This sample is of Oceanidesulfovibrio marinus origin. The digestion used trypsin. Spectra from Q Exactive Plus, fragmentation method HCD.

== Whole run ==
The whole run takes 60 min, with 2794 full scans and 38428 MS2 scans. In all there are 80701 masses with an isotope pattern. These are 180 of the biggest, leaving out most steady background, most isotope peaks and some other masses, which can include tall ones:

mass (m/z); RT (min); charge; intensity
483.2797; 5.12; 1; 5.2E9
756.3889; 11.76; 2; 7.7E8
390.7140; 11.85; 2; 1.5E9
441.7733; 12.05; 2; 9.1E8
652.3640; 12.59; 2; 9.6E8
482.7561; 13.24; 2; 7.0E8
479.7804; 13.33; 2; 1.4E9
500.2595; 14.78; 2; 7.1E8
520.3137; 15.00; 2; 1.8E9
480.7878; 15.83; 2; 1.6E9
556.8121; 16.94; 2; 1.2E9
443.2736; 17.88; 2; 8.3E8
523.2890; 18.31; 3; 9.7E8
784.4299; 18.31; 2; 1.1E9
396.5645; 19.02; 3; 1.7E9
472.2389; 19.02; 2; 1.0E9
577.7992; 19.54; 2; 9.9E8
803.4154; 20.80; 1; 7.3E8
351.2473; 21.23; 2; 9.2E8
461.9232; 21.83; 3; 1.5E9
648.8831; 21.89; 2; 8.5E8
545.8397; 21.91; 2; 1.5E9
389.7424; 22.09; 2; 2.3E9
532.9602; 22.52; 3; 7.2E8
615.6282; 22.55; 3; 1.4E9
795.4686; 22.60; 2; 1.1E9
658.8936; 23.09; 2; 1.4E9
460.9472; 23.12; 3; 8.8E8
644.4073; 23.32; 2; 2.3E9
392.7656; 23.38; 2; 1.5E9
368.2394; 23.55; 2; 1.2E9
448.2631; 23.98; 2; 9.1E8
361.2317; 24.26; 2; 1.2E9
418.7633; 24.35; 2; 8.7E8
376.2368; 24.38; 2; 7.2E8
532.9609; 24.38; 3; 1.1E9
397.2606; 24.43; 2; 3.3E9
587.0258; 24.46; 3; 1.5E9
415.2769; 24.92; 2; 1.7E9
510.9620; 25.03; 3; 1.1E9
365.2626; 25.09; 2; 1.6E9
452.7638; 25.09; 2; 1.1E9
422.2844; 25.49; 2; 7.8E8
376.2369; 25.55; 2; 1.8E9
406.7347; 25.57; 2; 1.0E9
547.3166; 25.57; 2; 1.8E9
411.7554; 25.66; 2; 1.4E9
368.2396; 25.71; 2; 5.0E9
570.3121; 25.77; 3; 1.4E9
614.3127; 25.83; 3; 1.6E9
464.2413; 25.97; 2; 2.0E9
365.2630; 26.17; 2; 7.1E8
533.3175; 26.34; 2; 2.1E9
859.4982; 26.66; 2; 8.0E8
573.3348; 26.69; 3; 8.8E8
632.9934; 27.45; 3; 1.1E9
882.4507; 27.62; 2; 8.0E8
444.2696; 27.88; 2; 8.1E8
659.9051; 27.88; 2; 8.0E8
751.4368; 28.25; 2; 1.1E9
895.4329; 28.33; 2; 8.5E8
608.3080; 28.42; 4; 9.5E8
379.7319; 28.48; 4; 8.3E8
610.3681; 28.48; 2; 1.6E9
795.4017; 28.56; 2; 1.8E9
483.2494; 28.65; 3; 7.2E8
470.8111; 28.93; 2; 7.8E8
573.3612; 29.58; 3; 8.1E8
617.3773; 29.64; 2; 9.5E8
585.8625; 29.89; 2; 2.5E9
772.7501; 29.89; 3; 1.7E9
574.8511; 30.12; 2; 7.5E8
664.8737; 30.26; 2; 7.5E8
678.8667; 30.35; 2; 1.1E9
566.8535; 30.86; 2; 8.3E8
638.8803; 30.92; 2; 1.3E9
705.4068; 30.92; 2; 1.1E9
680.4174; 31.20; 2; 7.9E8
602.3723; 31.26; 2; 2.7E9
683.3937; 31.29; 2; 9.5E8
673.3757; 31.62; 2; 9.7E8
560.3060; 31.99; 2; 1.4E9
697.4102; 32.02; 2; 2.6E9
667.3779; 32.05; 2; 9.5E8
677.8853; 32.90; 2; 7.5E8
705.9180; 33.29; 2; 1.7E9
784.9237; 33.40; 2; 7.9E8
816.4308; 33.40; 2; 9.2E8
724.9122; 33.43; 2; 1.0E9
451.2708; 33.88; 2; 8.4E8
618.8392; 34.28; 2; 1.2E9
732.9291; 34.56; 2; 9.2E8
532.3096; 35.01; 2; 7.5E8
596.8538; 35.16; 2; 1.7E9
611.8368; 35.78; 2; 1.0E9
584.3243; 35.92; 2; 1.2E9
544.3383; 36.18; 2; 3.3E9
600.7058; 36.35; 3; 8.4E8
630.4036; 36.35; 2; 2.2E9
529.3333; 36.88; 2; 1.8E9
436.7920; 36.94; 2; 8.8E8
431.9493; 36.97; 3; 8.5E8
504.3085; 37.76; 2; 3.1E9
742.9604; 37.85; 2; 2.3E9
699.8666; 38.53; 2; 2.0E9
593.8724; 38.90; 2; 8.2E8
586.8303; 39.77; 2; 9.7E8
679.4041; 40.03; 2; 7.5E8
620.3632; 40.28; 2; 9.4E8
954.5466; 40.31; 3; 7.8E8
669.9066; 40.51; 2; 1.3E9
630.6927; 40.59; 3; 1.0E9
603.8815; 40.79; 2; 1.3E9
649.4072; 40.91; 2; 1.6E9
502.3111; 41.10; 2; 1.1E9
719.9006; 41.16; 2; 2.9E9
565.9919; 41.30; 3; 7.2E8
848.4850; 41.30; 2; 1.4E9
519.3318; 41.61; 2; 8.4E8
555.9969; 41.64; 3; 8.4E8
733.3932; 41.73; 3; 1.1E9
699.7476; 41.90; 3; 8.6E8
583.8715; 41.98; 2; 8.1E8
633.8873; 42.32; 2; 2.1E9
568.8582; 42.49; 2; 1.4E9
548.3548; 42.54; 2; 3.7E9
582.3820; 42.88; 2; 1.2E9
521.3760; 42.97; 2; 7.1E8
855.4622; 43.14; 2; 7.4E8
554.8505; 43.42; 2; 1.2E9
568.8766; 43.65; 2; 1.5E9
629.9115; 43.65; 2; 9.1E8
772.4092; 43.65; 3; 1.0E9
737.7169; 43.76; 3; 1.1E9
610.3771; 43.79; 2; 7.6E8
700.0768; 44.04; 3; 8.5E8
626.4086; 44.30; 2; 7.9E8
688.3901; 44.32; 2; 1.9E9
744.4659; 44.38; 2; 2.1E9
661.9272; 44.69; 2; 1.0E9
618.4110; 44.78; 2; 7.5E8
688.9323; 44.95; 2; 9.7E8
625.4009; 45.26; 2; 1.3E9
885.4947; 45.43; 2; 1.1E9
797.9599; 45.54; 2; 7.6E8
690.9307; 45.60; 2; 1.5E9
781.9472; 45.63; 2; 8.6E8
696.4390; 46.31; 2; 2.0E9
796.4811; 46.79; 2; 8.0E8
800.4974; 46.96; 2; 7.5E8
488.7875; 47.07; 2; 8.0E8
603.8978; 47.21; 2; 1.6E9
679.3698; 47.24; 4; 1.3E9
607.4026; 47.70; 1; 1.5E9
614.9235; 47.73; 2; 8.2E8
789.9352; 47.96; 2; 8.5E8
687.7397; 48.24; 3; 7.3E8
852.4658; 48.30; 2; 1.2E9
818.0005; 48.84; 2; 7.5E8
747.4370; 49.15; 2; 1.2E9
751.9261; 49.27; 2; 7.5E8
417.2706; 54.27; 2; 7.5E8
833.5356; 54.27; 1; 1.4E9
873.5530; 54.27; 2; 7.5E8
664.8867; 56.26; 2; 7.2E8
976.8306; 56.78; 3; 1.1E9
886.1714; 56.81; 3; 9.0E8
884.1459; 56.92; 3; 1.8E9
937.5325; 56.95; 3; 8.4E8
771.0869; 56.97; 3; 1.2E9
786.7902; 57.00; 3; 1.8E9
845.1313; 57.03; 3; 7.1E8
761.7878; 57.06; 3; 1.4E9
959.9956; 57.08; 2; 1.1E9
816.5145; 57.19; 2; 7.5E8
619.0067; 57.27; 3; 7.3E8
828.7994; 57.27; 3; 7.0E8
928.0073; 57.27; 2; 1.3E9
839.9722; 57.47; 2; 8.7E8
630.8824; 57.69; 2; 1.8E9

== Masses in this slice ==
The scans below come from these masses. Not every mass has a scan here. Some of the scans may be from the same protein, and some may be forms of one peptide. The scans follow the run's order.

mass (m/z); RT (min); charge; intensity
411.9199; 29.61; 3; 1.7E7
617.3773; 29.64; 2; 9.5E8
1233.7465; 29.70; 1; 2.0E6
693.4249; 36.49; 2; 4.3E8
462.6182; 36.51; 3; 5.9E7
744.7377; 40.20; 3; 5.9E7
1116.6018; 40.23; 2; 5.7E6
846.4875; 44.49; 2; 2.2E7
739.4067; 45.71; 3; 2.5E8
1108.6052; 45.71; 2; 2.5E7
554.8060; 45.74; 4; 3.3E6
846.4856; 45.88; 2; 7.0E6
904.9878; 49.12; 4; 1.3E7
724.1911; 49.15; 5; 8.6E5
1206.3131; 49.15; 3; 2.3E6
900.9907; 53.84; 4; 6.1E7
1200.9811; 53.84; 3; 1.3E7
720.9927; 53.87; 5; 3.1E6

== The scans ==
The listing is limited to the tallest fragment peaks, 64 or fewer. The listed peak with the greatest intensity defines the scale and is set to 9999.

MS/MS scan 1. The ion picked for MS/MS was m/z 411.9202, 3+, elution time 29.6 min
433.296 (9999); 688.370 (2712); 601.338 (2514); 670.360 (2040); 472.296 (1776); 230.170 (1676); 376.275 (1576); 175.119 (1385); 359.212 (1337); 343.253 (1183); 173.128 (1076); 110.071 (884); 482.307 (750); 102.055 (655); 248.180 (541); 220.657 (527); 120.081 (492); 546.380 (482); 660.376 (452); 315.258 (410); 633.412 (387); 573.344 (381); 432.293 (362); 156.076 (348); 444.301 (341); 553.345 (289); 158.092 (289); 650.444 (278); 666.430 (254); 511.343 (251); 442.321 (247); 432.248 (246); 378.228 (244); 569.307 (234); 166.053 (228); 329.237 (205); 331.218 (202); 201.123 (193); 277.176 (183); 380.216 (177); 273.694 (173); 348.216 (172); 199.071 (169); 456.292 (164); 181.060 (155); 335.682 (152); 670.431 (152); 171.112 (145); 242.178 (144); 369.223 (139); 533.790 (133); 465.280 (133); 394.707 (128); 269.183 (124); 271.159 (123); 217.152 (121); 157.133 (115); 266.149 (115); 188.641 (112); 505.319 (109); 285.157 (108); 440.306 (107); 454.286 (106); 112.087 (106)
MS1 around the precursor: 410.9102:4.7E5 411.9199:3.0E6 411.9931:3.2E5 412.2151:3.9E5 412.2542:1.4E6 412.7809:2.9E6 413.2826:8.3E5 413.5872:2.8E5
Top hit: [TMT6plex]-ELESLGK[TMT6plex]
Certainty: 0.99
Source protein: Phosphoglycerate kinase (pgk, A0A6P1ZLI5)
Fragment annotation: 102.055 imm(E) | 171.112 internal LG | 173.128 internal SL-CO | 188.641 y(1) 2+ | 201.123 internal SL | 217.152 y(2) 2+ | 230.170 cleaved tag | 273.694 y(3) 2+ | 331.218 a(1) | 359.212 b(1) | 376.275 y(1) | 433.296 y(2) | 444.301 a(2) | 454.286 b(2)-H2O | 472.296 b(2) | 546.380 y(3) | 573.344 a(3) | 601.338 b(3) | 633.412 y(4) | 660.376 a(4) | 670.360 b(4)-H2O | 688.370 b(4)

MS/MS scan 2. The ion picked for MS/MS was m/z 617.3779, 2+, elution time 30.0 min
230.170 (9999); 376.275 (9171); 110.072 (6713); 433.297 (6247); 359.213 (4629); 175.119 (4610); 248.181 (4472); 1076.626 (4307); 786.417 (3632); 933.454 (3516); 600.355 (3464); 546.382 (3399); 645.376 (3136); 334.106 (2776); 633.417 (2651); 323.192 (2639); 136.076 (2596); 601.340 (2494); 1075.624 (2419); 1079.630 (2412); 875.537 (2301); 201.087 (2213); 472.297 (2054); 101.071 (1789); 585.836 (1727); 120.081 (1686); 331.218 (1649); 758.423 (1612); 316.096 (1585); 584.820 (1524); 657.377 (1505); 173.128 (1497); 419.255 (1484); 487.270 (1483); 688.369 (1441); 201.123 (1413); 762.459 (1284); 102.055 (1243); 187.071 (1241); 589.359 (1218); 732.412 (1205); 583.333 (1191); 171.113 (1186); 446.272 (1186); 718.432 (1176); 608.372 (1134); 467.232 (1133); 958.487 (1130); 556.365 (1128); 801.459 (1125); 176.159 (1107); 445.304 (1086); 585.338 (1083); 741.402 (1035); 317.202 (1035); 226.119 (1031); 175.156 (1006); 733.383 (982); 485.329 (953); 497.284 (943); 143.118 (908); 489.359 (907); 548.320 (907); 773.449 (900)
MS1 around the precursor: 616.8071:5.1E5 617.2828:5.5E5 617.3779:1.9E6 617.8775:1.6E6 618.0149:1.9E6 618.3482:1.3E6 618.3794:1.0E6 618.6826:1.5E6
Same neutral mass as scan 1, in a different charge state and at about the same time. Recurring here: scan 1's b(1), b(2), b(3), b(4), y(1), y(2), y(3) and y(4).
Top hit: [TMT6plex]-ELESLGK[TMT6plex]
Certainty: 0.99
Source protein: Phosphoglycerate kinase (pgk, A0A6P1ZLI5)
Fragment annotation: 102.055 imm(E) | 230.170 cleaved tag | 331.218 a(1) | 359.213 b(1) | 376.275 y(1) | 433.297 y(2) | 472.297 b(2) | 546.382 y(3) | 583.333 b(3)-H2O | 601.340 b(3) | 608.372 p-H2O 2+ | 633.417 y(4) | 688.369 b(4) | 762.459 y(5) | 801.459 b(5) | 875.537 y(6)

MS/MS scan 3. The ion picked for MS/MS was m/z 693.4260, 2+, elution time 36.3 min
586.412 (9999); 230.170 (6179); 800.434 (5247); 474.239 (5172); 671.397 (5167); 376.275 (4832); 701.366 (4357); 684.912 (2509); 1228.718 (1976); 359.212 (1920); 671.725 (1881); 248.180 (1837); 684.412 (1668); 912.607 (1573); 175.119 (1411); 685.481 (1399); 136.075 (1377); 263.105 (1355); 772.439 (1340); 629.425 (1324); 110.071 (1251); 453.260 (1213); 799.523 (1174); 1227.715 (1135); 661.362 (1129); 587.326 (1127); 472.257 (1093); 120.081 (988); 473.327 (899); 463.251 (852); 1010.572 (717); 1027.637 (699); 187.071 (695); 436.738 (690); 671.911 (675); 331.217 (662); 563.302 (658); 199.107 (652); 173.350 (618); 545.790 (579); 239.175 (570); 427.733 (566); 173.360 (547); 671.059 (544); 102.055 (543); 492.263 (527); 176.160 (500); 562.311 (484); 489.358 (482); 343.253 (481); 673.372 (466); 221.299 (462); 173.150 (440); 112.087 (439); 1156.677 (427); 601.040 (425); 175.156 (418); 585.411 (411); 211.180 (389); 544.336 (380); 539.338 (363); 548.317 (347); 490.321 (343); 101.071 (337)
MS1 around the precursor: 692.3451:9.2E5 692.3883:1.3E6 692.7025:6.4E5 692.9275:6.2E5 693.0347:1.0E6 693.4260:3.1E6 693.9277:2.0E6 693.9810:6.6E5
Top hit: [TMT6plex]-EDLNVPLK[TMT6plex]
Certainty: 0.99
Source protein: Phosphoglycerate kinase (pgk, A0A6P1ZLI5)
Fragment annotation: 102.055 imm(E) | 230.170 cleaved tag | 331.217 a(1) | 359.212 b(1) | 376.275 y(1) | 474.239 b(2) | 489.358 y(2) | 586.412 y(3) | 587.326 b(3) | 673.372 a(4) | 684.412 p-H2O 2+ | 684.912 p-NH3 2+ | 685.481 y(4) | 701.366 b(4) | 772.439 a(5) | 799.523 y(5) | 800.434 b(5) | 912.607 y(6) | 1010.572 b(7) | 1027.637 y(7)

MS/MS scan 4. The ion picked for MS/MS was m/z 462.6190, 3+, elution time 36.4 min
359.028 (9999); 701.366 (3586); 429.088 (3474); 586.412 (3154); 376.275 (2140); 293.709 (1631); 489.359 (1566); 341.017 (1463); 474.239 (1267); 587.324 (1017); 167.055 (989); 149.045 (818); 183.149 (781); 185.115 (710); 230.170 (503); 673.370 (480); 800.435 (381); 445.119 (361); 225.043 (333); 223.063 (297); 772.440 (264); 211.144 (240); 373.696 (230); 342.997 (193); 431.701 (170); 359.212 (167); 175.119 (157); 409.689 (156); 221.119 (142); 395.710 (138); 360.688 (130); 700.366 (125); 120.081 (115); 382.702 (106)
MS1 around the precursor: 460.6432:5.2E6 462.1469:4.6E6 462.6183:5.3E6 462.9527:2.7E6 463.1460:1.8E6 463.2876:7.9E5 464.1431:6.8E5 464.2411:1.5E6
The same neutral mass as scan 3, in a different charge state and at about the same time. The peaks in common include that scan's b(1), b(2), b(3), b(4), b(5), y(1), y(2) and y(3).
Top hit: [TMT6plex]-EDLNVPLK[TMT6plex]
Certainty: 0.99
Source protein: Phosphoglycerate kinase (pgk, A0A6P1ZLI5)
Fragment annotation: 230.170 cleaved tag | 293.709 y(3) 2+ | 359.212 b(1) | 376.275 y(1) | 474.239 b(2) | 489.359 y(2) | 586.412 y(3) | 587.324 b(3) | 673.370 a(4) | 701.366 b(4) | 772.440 a(5) | 800.435 b(5)

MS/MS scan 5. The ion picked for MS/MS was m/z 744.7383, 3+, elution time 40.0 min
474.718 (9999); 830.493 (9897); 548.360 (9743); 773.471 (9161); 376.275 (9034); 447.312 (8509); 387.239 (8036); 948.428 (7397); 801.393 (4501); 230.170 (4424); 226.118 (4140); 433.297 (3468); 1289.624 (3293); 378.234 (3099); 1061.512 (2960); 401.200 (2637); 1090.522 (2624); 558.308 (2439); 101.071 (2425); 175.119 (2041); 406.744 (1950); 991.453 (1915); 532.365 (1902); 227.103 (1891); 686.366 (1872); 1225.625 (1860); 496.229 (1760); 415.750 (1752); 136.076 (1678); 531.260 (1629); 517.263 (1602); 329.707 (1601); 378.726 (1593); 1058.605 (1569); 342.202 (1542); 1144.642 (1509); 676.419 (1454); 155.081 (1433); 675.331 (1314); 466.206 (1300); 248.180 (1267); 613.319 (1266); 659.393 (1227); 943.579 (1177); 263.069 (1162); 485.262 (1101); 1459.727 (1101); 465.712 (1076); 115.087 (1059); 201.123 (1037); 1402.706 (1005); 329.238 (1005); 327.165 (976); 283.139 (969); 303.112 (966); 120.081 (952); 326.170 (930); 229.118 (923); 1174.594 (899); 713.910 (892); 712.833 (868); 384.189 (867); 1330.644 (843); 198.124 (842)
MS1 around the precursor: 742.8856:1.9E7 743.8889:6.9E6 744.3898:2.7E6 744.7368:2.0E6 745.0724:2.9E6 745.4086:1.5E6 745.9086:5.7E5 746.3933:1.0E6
Top hit: [TMT6plex]-VNDQDM[Oxidation]ILDIGPQTAK[TMT6plex]
Certainty: 0.99
Source protein: Phosphoglycerate kinase (pgk, A0A6P1ZLI5)
Fragment annotation: 101.071 imm(Q) | 155.081 internal GP | 198.124 internal PQ-CO | 201.123 internal LD-CO | 226.118 internal PQ | 229.118 internal LD | 230.170 cleaved tag | 263.069 internal DM[Oxidation] | 283.139 internal GPQ | 327.165 internal PQT | 329.238 b(1) | 329.707 y(4)-H2O 2+ | 342.202 internal ILD | 376.275 y(1) | 378.234 y(5)-H2O 2+ | 378.726 y(5)-NH3 2+ | 384.189 internal GPQT | 387.239 y(5) 2+ | 406.744 y(6)-H2O 2+ | 415.750 y(6) 2+ | 447.312 y(2) | 548.360 y(3) | 558.308 b(3) | 659.393 y(4)-NH3 | 676.419 y(4) | 686.366 b(4) | 773.471 y(5) | 801.393 b(5) | 830.493 y(6) | 943.579 y(7) | 948.428 b(6) | 1058.605 y(8) | 1061.512 b(7) | 1174.594 b(8) | 1225.625 b(9)-CH4SO | 1289.624 b(9) | 1402.706 b(10) | 1459.727 b(11)

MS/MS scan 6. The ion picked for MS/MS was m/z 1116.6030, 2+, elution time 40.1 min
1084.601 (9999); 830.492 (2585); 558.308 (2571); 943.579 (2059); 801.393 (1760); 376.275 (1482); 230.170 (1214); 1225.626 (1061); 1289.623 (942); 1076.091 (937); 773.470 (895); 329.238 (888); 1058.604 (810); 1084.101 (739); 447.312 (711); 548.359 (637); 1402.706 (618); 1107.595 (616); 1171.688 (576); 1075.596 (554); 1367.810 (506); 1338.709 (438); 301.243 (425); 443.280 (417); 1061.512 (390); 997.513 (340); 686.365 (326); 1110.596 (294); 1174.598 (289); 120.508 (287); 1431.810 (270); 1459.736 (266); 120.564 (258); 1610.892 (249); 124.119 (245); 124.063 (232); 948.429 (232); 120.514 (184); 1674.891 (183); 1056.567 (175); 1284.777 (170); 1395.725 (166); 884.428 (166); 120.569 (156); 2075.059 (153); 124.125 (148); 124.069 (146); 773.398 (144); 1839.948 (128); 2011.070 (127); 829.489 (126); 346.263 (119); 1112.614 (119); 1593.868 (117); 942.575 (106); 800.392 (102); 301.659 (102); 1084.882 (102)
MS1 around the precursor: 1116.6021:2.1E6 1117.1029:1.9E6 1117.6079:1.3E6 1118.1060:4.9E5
Same neutral mass as scan 5, in a different charge state and at about the same time. The peaks in common include that scan's b(11), y(1), y(2), y(3), y(5), y(6), y(7) and y(8).
Top hit: [TMT6plex]-VNDQDM[Oxidation]ILDIGPQTAK[TMT6plex]
Certainty: 0.99
Source protein: Phosphoglycerate kinase (pgk, A0A6P1ZLI5)
Fragment annotation: 230.170 cleaved tag | 301.243 a(1) | 329.238 b(1) | 376.275 y(1) | 443.280 b(2) | 447.312 y(2) | 548.359 y(3) | 558.308 b(3) | 686.365 b(4) | 773.398 a(5) | 773.470 y(5) | 801.393 b(5) | 830.492 y(6) | 884.428 b(6)-CH4SO | 943.579 y(7) | 948.429 b(6) | 997.513 b(7)-CH4SO | 1058.604 y(8) | 1061.512 b(7) | 1084.601 p-CH4SO 2+ | 1107.595 p-H2O 2+ | 1110.596 b(8)-CH4SO | 1171.688 y(9) | 1174.598 b(8) | 1225.626 b(9)-CH4SO | 1284.777 y(10) | 1289.623 b(9) | 1338.709 b(10)-CH4SO | 1367.810 y(11)-CH4SO | 1395.725 b(11)-CH4SO | 1402.706 b(10) | 1431.810 y(11) | 1459.736 b(11) | 1610.892 y(13)-CH4SO | 1674.891 y(13)

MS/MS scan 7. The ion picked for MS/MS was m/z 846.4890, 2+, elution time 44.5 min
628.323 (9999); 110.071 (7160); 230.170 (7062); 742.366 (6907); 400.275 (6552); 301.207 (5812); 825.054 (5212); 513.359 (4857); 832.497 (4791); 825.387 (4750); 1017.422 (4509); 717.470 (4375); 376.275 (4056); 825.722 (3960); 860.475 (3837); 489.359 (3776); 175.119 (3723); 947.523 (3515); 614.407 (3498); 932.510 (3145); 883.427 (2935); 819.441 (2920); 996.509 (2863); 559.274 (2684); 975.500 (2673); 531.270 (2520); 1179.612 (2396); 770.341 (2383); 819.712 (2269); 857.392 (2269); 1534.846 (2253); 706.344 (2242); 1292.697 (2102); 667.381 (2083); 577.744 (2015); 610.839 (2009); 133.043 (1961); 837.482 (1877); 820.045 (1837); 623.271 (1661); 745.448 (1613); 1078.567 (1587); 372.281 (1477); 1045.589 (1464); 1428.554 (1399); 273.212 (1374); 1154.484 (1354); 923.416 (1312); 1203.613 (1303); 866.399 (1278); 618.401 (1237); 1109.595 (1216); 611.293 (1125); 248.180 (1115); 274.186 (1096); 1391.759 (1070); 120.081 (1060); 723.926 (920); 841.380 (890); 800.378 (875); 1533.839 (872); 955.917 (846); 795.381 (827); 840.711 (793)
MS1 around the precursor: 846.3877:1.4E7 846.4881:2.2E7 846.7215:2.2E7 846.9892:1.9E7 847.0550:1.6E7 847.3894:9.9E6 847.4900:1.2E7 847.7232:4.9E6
Top hit: [TMT6plex]-AVLTMN[Deamidated]DVELK[TMT6plex]
Certainty: 0.99
Source protein: Phosphoglycerate kinase (pgk, A0A6P1ZLI5)
Fragment annotation: 230.170 cleaved tag | 273.212 a(1) | 301.207 b(1) | 372.281 a(2) | 376.275 y(1) | 400.275 b(2) | 489.359 y(2) | 513.359 b(3) | 531.270 y(7)-NH3 2+ | 614.407 b(4) | 618.401 y(3) | 717.470 y(4) | 745.448 b(5) | 832.497 y(5) | 837.482 p-H2O 2+ | 860.475 b(6) | 947.523 y(6) | 975.500 b(7) | 1078.567 y(7) | 1179.612 y(8) | 1203.613 b(9) | 1292.697 y(9) | 1391.759 y(10)

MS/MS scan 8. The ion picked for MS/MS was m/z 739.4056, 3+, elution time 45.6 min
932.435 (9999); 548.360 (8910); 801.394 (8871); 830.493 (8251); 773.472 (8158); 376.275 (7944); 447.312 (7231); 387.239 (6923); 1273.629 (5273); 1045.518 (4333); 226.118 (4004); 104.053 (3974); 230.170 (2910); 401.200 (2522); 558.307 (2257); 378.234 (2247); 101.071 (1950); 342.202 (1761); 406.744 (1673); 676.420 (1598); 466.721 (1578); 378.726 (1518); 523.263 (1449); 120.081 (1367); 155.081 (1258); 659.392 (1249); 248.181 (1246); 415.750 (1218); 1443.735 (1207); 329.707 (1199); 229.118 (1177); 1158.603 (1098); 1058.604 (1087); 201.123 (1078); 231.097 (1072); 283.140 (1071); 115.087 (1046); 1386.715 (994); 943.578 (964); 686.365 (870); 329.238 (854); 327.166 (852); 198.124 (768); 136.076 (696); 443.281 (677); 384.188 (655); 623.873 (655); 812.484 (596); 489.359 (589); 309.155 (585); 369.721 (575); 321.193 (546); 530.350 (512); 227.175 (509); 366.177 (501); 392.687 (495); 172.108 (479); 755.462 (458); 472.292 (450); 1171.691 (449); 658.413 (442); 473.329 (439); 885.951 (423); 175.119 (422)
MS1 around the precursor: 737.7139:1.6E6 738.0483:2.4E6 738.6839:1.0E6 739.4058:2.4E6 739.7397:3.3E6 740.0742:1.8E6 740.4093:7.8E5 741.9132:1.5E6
Relative to scan 6, the neutral mass is about 16.00 Da lighter. Shared peaks include scan 6's y(1), y(2), y(3), y(5), y(6), y(7), y(8) and y(9). Shifted by that mass: scan 6's b(6) to 932.435, b(7) to 1045.518, b(8) to 1158.603, b(9) to 1273.629, b(10) to 1386.715.
Top hit: [TMT6plex]-VNDQDMILDIGPQTAK[TMT6plex]
Certainty: 0.99
Source protein: Phosphoglycerate kinase (pgk, A0A6P1ZLI5)
Fragment annotation: 101.071 imm(Q) | 104.053 imm(M) | 155.081 internal GP | 198.124 internal PQ-CO | 201.123 internal LD-CO | 226.118 internal PQ | 227.175 internal IL | 229.118 internal LD | 230.170 cleaved tag | 283.140 internal GPQ | 309.155 internal PQT-H2O | 327.166 internal PQT | 329.238 b(1) | 329.707 y(4)-H2O 2+ | 342.202 internal ILD | 376.275 y(1) | 378.234 y(5)-H2O 2+ | 378.726 y(5)-NH3 2+ | 384.188 internal GPQT | 387.239 y(5) 2+ | 406.744 y(6)-H2O 2+ | 415.750 y(6) 2+ | 443.281 b(2) | 447.312 y(2) | 472.292 y(7) 2+ | 530.350 y(3)-H2O | 548.360 y(3) | 558.307 b(3) | 658.413 y(4)-H2O | 659.392 y(4)-NH3 | 676.420 y(4) | 686.365 b(4) | 755.462 y(5)-H2O | 773.472 y(5) | 801.394 b(5) | 812.484 y(6)-H2O | 830.493 y(6) | 932.435 b(6) | 943.578 y(7) | 1045.518 b(7) | 1058.604 y(8) | 1158.603 b(8) | 1171.691 y(9) | 1273.629 b(9) | 1386.715 b(10) | 1443.735 b(11)

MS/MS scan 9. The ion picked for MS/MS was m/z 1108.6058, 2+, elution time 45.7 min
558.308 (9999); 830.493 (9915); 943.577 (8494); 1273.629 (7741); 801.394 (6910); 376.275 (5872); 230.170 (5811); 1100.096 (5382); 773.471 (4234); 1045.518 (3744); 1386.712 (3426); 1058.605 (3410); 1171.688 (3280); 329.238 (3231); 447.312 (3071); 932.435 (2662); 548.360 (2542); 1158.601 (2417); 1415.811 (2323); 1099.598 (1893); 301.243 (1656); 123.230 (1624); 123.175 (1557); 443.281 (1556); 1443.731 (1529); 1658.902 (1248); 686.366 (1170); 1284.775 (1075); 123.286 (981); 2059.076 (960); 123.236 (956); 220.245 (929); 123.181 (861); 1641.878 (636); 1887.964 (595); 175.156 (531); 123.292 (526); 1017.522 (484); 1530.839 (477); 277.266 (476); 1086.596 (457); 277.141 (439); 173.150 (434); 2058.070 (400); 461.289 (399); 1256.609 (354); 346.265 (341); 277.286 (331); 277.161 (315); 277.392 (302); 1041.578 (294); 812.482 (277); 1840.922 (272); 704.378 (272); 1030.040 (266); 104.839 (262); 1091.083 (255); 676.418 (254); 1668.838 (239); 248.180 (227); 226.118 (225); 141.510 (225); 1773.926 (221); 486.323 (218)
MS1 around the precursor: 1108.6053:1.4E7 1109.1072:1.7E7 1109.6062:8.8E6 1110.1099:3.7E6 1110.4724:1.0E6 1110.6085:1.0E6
Same neutral mass as scan 8, at another charge and at about the same time. Recurring here: scan 8's y(2), y(3), y(4), y(5), y(6), y(7), y(8) and y(9).
Top hit: [TMT6plex]-VNDQDMILDIGPQTAK[TMT6plex]
Certainty: 0.99
Source protein: Phosphoglycerate kinase (pgk, A0A6P1ZLI5)
Fragment annotation: 226.118 internal PQ | 230.170 cleaved tag | 301.243 a(1) | 329.238 b(1) | 376.275 y(1) | 443.281 b(2) | 447.312 y(2) | 548.360 y(3) | 558.308 b(3) | 676.418 y(4) | 686.366 b(4) | 773.471 y(5) | 801.394 b(5) | 812.482 y(6)-H2O | 830.493 y(6) | 932.435 b(6) | 943.577 y(7) | 1017.522 a(7) | 1041.578 y(8)-NH3 | 1045.518 b(7) | 1058.605 y(8) | 1099.598 p-H2O 2+ | 1100.096 p-NH3 2+ | 1158.601 b(8) | 1171.688 y(9) | 1256.609 b(9)-NH3 | 1273.629 b(9) | 1284.775 y(10) | 1386.712 b(10) | 1415.811 y(11) | 1443.731 b(11) | 1530.839 y(12) | 1641.878 y(13)-NH3 | 1658.902 y(13) | 1668.838 b(13) | 1773.926 y(14) | 1840.922 b(15) | 1887.964 y(15)

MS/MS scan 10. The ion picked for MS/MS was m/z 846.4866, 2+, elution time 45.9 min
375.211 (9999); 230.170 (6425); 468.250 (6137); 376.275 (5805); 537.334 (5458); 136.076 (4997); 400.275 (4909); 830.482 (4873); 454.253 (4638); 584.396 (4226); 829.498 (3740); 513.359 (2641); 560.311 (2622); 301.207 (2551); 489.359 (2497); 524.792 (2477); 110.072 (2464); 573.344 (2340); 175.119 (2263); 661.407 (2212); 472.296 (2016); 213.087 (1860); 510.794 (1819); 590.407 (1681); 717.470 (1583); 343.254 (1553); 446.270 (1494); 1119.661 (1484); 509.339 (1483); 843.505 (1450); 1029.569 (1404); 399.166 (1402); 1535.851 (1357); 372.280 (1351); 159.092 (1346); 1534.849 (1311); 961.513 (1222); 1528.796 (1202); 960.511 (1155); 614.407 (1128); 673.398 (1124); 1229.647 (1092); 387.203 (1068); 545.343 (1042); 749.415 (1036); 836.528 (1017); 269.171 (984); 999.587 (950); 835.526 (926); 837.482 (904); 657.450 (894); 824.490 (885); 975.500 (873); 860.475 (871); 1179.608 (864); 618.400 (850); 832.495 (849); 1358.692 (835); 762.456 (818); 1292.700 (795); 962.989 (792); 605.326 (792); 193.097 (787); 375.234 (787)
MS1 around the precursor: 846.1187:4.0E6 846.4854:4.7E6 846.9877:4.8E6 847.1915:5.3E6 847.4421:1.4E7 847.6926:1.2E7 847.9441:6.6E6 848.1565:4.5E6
The same precursor as scan 7. Shared peaks include that scan's b(7), y(1), y(2), y(3), y(4), y(5), y(8) and y(9).
Top hit: [TMT6plex]-AVLTMN[Deamidated]DVELK[TMT6plex]
Certainty: 0.95
Source protein: Phosphoglycerate kinase (pgk, A0A6P1ZLI5)
Fragment annotation: 230.170 cleaved tag | 301.207 b(1) | 372.280 a(2) | 376.275 y(1) | 400.275 b(2) | 489.359 y(2) | 513.359 b(3) | 614.407 b(4) | 618.400 y(3) | 717.470 y(4) | 832.495 y(5) | 837.482 p-H2O 2+ | 860.475 b(6) | 975.500 b(7) | 1179.608 y(8) | 1292.700 y(9)

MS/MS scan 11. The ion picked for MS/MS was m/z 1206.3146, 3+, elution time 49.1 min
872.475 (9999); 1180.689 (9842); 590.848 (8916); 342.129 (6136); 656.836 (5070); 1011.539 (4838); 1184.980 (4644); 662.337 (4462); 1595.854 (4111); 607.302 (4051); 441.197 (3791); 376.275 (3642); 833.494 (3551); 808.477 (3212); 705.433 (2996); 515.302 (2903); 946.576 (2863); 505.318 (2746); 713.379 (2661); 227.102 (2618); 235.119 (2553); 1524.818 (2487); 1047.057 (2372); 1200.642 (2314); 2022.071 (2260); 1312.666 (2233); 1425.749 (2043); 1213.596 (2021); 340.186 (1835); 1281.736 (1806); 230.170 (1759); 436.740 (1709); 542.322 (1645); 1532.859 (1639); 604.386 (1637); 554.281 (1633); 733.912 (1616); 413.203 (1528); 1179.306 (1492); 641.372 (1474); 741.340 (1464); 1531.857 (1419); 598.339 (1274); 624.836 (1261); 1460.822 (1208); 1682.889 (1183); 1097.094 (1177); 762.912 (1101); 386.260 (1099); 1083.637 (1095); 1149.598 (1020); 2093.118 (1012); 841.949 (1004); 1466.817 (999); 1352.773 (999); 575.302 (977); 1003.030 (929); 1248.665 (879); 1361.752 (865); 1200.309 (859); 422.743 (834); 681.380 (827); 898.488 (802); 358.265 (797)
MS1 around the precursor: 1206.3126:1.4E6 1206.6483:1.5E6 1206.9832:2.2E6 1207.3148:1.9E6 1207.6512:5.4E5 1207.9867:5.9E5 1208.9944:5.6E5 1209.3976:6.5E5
Top hit: [TMT6plex]-GVEM[Oxidation]PLPEDVIVAPELSENATPHLQTVEK[TMT6plex]
Certainty: 0.99
Source protein: Phosphoglycerate kinase (pgk, A0A6P1ZLI5)
Fragment annotation: 227.102 internal PE | 230.170 cleaved tag | 235.119 internal PH | 340.186 internal LPE | 342.129 internal PED | 358.265 a(2) | 376.275 y(1) | 386.260 b(2) | 441.197 internal PEDV | 505.318 y(2) | 515.302 b(3) | 542.322 y(7) 2+ | 554.281 internal PEDVI | 590.848 y(8) 2+ | 598.339 b(4)-CH4SO | 604.386 y(3) | 641.372 y(9) 2+ | 662.337 b(4) | 705.433 y(4) | 733.912 y(11) 2+ | 808.477 b(6)-CH4SO | 833.494 y(5) | 841.949 y(13) 2+ | 872.475 b(6) | 898.488 y(14) 2+ | 946.576 y(6) | 1003.030 y(16)-NH3 2+ | 1011.539 y(16) 2+ | 1047.057 y(17) 2+ | 1083.637 y(7) | 1149.598 b(9)-CH4SO | 1180.689 y(8) | 1184.980 p-CH4SO 3+ | 1200.309 p-H2O 3+ | 1200.642 p-NH3 3+ | 1213.596 b(9) | 1248.665 b(10)-CH4SO | 1281.736 y(9) | 1312.666 b(10) | 1352.773 y(10) | 1361.752 b(11)-CH4SO | 1425.749 b(11) | 1460.822 b(12)-CH4SO | 1466.817 y(11) | 1524.818 b(12) | 1531.857 b(13)-CH4SO | 1532.859 b(13)-CH4SO M+1 | 1595.854 b(13) | 1682.889 y(13) | 2022.071 b(17) | 2093.118 y(17)

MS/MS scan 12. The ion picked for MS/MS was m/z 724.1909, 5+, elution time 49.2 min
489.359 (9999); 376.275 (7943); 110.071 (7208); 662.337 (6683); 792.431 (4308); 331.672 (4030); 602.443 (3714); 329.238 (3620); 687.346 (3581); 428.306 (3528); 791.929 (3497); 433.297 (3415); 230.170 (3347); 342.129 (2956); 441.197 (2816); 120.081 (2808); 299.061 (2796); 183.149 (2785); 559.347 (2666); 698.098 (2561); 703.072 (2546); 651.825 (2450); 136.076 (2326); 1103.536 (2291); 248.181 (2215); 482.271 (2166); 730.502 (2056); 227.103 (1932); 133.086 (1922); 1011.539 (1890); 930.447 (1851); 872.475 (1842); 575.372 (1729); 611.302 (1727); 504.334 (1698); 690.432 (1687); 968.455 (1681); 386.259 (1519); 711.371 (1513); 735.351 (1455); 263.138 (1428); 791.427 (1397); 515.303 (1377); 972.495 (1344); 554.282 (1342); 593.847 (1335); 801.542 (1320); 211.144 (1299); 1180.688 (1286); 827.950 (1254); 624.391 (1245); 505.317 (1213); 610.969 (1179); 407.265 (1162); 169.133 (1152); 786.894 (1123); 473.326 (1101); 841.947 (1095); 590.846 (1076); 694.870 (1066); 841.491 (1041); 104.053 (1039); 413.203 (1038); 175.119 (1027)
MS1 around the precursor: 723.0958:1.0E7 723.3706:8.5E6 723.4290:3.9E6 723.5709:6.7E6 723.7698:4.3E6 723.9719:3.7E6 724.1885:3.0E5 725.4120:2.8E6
The same neutral mass as scan 11, in a different charge state and at about the same time. Shared peaks include that scan's b(4), b(6), y(1), y(2), y(8), y(8) 2+, y(13) 2+ and y(16) 2+.
Top hit: [TMT6plex]-GVEM[Oxidation]PLPEDVIVAPELSENATPHLQTVEK[TMT6plex]
Certainty: 0.90
Source protein: Phosphoglycerate kinase (pgk, A0A6P1ZLI5)
Fragment annotation: 104.053 imm(M) | 110.071 imm(H) | 230.170 cleaved tag | 342.129 internal PED | 376.275 y(1) | 386.259 b(2) | 441.197 internal PEDV | 505.317 y(2) | 515.303 b(3) | 554.282 internal PEDVI | 590.846 y(8) 2+ | 662.337 b(4) | 841.947 y(13) 2+ | 872.475 b(6) | 1011.539 y(16) 2+ | 1180.688 y(8)

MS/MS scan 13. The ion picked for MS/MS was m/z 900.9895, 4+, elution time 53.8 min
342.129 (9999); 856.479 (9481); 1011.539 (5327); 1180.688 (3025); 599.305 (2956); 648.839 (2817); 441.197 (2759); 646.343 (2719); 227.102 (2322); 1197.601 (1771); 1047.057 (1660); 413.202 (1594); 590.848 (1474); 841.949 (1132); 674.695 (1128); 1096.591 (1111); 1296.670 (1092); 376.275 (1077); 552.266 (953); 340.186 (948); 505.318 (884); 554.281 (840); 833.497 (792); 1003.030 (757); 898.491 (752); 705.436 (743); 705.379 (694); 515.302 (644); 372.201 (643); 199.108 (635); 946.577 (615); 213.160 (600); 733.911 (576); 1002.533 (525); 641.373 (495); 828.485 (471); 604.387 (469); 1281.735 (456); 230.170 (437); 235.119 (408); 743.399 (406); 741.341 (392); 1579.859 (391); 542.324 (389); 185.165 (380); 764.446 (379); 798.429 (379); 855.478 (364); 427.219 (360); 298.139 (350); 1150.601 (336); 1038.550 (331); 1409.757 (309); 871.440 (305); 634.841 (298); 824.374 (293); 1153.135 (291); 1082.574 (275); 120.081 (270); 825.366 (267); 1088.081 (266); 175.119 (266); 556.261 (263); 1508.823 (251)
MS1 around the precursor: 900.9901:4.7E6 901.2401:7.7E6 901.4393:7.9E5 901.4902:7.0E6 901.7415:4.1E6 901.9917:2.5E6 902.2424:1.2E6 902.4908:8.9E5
Compared with scan 12, this peptide measures about 15.99 Da lighter. The peaks in common include scan 12's b(3), y(1), y(2), y(8), y(8) 2+, y(13) 2+ and y(16) 2+. Shifted by that mass: that scan's b(4) to 646.343, b(6) to 856.479.
Top hit: [TMT6plex]-GVEMPLPEDVIVAPELSENATPHLQTVEK[TMT6plex]
Certainty: 0.99
Source protein: Phosphoglycerate kinase (pgk, A0A6P1ZLI5)
Fragment annotation: 185.165 internal VI-CO | 199.108 internal TP | 213.160 internal VI | 227.102 internal PE | 230.170 cleaved tag | 235.119 internal PH | 298.139 internal APE | 340.186 internal LPE | 342.129 internal PED | 376.275 y(1) | 427.219 internal PELS | 441.197 internal PEDV | 505.318 y(2) | 515.302 b(3) | 542.324 y(7) 2+ | 552.266 internal PLPED | 554.281 internal PEDVI | 556.261 internal PELSE | 590.848 y(8) 2+ | 604.387 y(3) | 641.373 y(9) 2+ | 646.343 b(4) | 674.695 y(16) 3+ | 705.436 y(4) | 733.911 y(11) 2+ | 743.399 b(5) | 798.429 y(12) 2+ | 828.485 a(6) | 833.497 y(5) | 841.949 y(13) 2+ | 856.479 b(6) | 898.491 y(14) 2+ | 946.577 y(6) | 1002.533 y(16)-H2O 2+ | 1003.030 y(16)-NH3 2+ | 1011.539 y(16) 2+ | 1038.550 y(17)-NH3 2+ | 1047.057 y(17) 2+ | 1082.574 b(8) | 1088.081 y(18)-NH3 2+ | 1096.591 y(18) 2+ | 1153.135 y(19) 2+ | 1180.688 y(8) | 1197.601 b(9) | 1281.735 y(9) | 1296.670 b(10) | 1409.757 b(11) | 1508.823 b(12) | 1579.859 b(13)

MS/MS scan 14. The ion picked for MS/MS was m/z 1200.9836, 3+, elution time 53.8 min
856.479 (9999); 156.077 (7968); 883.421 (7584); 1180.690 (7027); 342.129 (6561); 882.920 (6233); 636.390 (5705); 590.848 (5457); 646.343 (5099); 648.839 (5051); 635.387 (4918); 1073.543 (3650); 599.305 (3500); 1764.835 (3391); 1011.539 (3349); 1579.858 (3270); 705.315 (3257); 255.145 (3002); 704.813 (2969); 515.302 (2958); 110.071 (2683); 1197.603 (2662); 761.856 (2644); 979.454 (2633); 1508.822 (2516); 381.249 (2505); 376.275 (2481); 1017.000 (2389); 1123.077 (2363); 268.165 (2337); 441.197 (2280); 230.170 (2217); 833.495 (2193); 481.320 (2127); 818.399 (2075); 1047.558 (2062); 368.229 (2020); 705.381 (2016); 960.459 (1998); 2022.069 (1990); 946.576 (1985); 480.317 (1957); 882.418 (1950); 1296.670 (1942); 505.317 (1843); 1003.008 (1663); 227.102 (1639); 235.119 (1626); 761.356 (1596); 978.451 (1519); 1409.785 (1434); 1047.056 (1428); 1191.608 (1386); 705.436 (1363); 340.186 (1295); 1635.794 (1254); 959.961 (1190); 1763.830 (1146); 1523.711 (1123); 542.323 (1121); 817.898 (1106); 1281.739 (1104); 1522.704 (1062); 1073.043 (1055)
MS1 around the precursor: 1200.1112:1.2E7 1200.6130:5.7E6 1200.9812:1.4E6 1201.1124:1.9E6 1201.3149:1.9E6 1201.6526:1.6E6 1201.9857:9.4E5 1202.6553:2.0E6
The same neutral mass as scan 13, at another charge and at about the same time. The peaks in common include that scan's y(5), y(6), y(7) 2+, y(8), y(8) 2+, y(9), y(16) 2+ and y(17) 2+.
Top hit: [TMT6plex]-GVEMPLPEDVIVAPELSENATPHLQTVEK[TMT6plex]
Certainty: 0.99
Source protein: Phosphoglycerate kinase (pgk, A0A6P1ZLI5)
Fragment annotation: 110.071 imm(H) | 230.170 cleaved tag | 268.165 internal VAP | 340.186 internal LPE | 342.129 internal PED | 376.275 y(1) | 381.249 internal IVAP | 441.197 internal PEDV | 505.317 y(2) | 515.302 b(3) | 542.323 y(7) 2+ | 590.848 y(8) 2+ | 646.343 b(4) | 705.436 y(4) | 833.495 y(5) | 856.479 b(6) | 946.576 y(6) | 1011.539 y(16) 2+ | 1047.056 y(17) 2+ | 1047.558 y(17) 2+ M+1 | 1180.690 y(8) | 1197.603 b(9) | 1281.739 y(9) | 1296.670 b(10) | 1508.822 b(12) | 1579.858 b(13) | 2022.069 y(16)

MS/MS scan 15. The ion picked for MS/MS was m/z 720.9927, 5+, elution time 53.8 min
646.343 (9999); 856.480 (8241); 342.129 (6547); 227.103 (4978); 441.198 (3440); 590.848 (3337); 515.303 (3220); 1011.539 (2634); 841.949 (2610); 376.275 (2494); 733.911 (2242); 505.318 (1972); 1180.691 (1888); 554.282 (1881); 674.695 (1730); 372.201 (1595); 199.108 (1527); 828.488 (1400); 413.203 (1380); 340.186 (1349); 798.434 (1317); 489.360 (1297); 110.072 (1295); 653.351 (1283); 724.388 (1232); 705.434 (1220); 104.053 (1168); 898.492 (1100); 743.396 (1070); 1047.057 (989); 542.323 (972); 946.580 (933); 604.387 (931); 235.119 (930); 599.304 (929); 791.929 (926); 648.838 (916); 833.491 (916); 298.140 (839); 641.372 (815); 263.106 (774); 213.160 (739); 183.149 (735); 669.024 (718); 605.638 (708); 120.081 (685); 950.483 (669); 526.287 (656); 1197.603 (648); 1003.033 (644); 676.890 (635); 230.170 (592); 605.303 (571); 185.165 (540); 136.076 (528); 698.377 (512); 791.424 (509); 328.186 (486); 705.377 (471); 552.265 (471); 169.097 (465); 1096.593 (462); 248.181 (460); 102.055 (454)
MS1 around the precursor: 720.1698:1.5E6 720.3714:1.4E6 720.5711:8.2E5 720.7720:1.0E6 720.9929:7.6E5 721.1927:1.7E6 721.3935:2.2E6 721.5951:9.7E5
The same neutral mass as scan 13, at another charge and at about the same time. The peaks in common include scan 13's y(11) 2+, y(12) 2+, y(13) 2+, y(14) 2+, y(16) 2+, y(16) 3+, y(17) 2+ and y(18) 2+.
Top hit: [TMT6plex]-GVEMPLPEDVIVAPELSENATPHLQTVEK[TMT6plex]
Certainty: 0.99
Source protein: Phosphoglycerate kinase (pgk, A0A6P1ZLI5)
Fragment annotation: 102.055 imm(E) | 104.053 imm(M) | 110.072 imm(H) | 169.097 internal AP | 185.165 internal VI-CO | 199.108 internal TP | 213.160 internal VI | 227.103 internal PE | 230.170 cleaved tag | 235.119 internal PH | 298.140 internal APE | 328.186 internal DVI | 340.186 internal LPE | 342.129 internal PED | 376.275 y(1) | 441.198 internal PEDV | 505.318 y(2) | 515.303 b(3) | 542.323 y(7) 2+ | 552.265 internal PLPED | 554.282 internal PEDVI | 590.848 y(8) 2+ | 604.387 y(3) | 641.372 y(9) 2+ | 646.343 b(4) | 653.351 internal PEDVIV | 674.695 y(16) 3+ | 676.890 y(10) 2+ | 698.377 y(17) 3+ | 705.434 y(4) | 733.911 y(11) 2+ | 743.396 b(5) | 798.434 y(12) 2+ | 828.488 a(6) | 833.491 y(5) | 841.949 y(13) 2+ | 856.480 b(6) | 898.492 y(14) 2+ | 946.580 y(6) | 1003.033 y(16)-NH3 2+ | 1011.539 y(16) 2+ | 1047.057 y(17) 2+ | 1096.593 y(18) 2+ | 1180.691 y(8) | 1197.603 b(9)

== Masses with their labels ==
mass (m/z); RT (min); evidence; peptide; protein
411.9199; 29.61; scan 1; [TMT6plex]-ELESLGK[TMT6plex]; pgk
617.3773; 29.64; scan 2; [TMT6plex]-ELESLGK[TMT6plex]; pgk
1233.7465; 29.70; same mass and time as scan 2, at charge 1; [TMT6plex]-ELESLGK[TMT6plex]; pgk
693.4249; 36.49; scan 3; [TMT6plex]-EDLNVPLK[TMT6plex]; pgk
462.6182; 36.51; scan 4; [TMT6plex]-EDLNVPLK[TMT6plex]; pgk
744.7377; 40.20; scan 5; [TMT6plex]-VNDQDM[Oxidation]ILDIGPQTAK[TMT6plex]; pgk
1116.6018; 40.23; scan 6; [TMT6plex]-VNDQDM[Oxidation]ILDIGPQTAK[TMT6plex]; pgk
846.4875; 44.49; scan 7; [TMT6plex]-AVLTMN[Deamidated]DVELK[TMT6plex]; pgk
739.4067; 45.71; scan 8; [TMT6plex]-VNDQDMILDIGPQTAK[TMT6plex]; pgk
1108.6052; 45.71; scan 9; [TMT6plex]-VNDQDMILDIGPQTAK[TMT6plex]; pgk
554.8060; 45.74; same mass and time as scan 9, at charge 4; [TMT6plex]-VNDQDMILDIGPQTAK[TMT6plex]; pgk
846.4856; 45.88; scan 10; [TMT6plex]-AVLTMN[Deamidated]DVELK[TMT6plex]; pgk
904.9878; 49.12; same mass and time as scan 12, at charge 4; [TMT6plex]-GVEM[Oxidation]PLPEDVIVAPELSENATPHLQTVEK[TMT6plex]; pgk
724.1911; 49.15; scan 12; [TMT6plex]-GVEM[Oxidation]PLPEDVIVAPELSENATPHLQTVEK[TMT6plex]; pgk
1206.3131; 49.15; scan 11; [TMT6plex]-GVEM[Oxidation]PLPEDVIVAPELSENATPHLQTVEK[TMT6plex]; pgk
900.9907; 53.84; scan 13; [TMT6plex]-GVEMPLPEDVIVAPELSENATPHLQTVEK[TMT6plex]; pgk
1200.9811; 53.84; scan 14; [TMT6plex]-GVEMPLPEDVIVAPELSENATPHLQTVEK[TMT6plex]; pgk
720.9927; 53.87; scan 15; [TMT6plex]-GVEMPLPEDVIVAPELSENATPHLQTVEK[TMT6plex]; pgk

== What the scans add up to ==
- Scans 1, 2, 3, 4, 5, 6, 7, 8, 9, 10, 11, 12, 13, 14 and 15: 5 peptides of Phosphoglycerate kinase (pgk, A0A6P1ZLI5). These scans cover residues 2-12, 20-27, 170-176 and 253-297 of its 392 residues.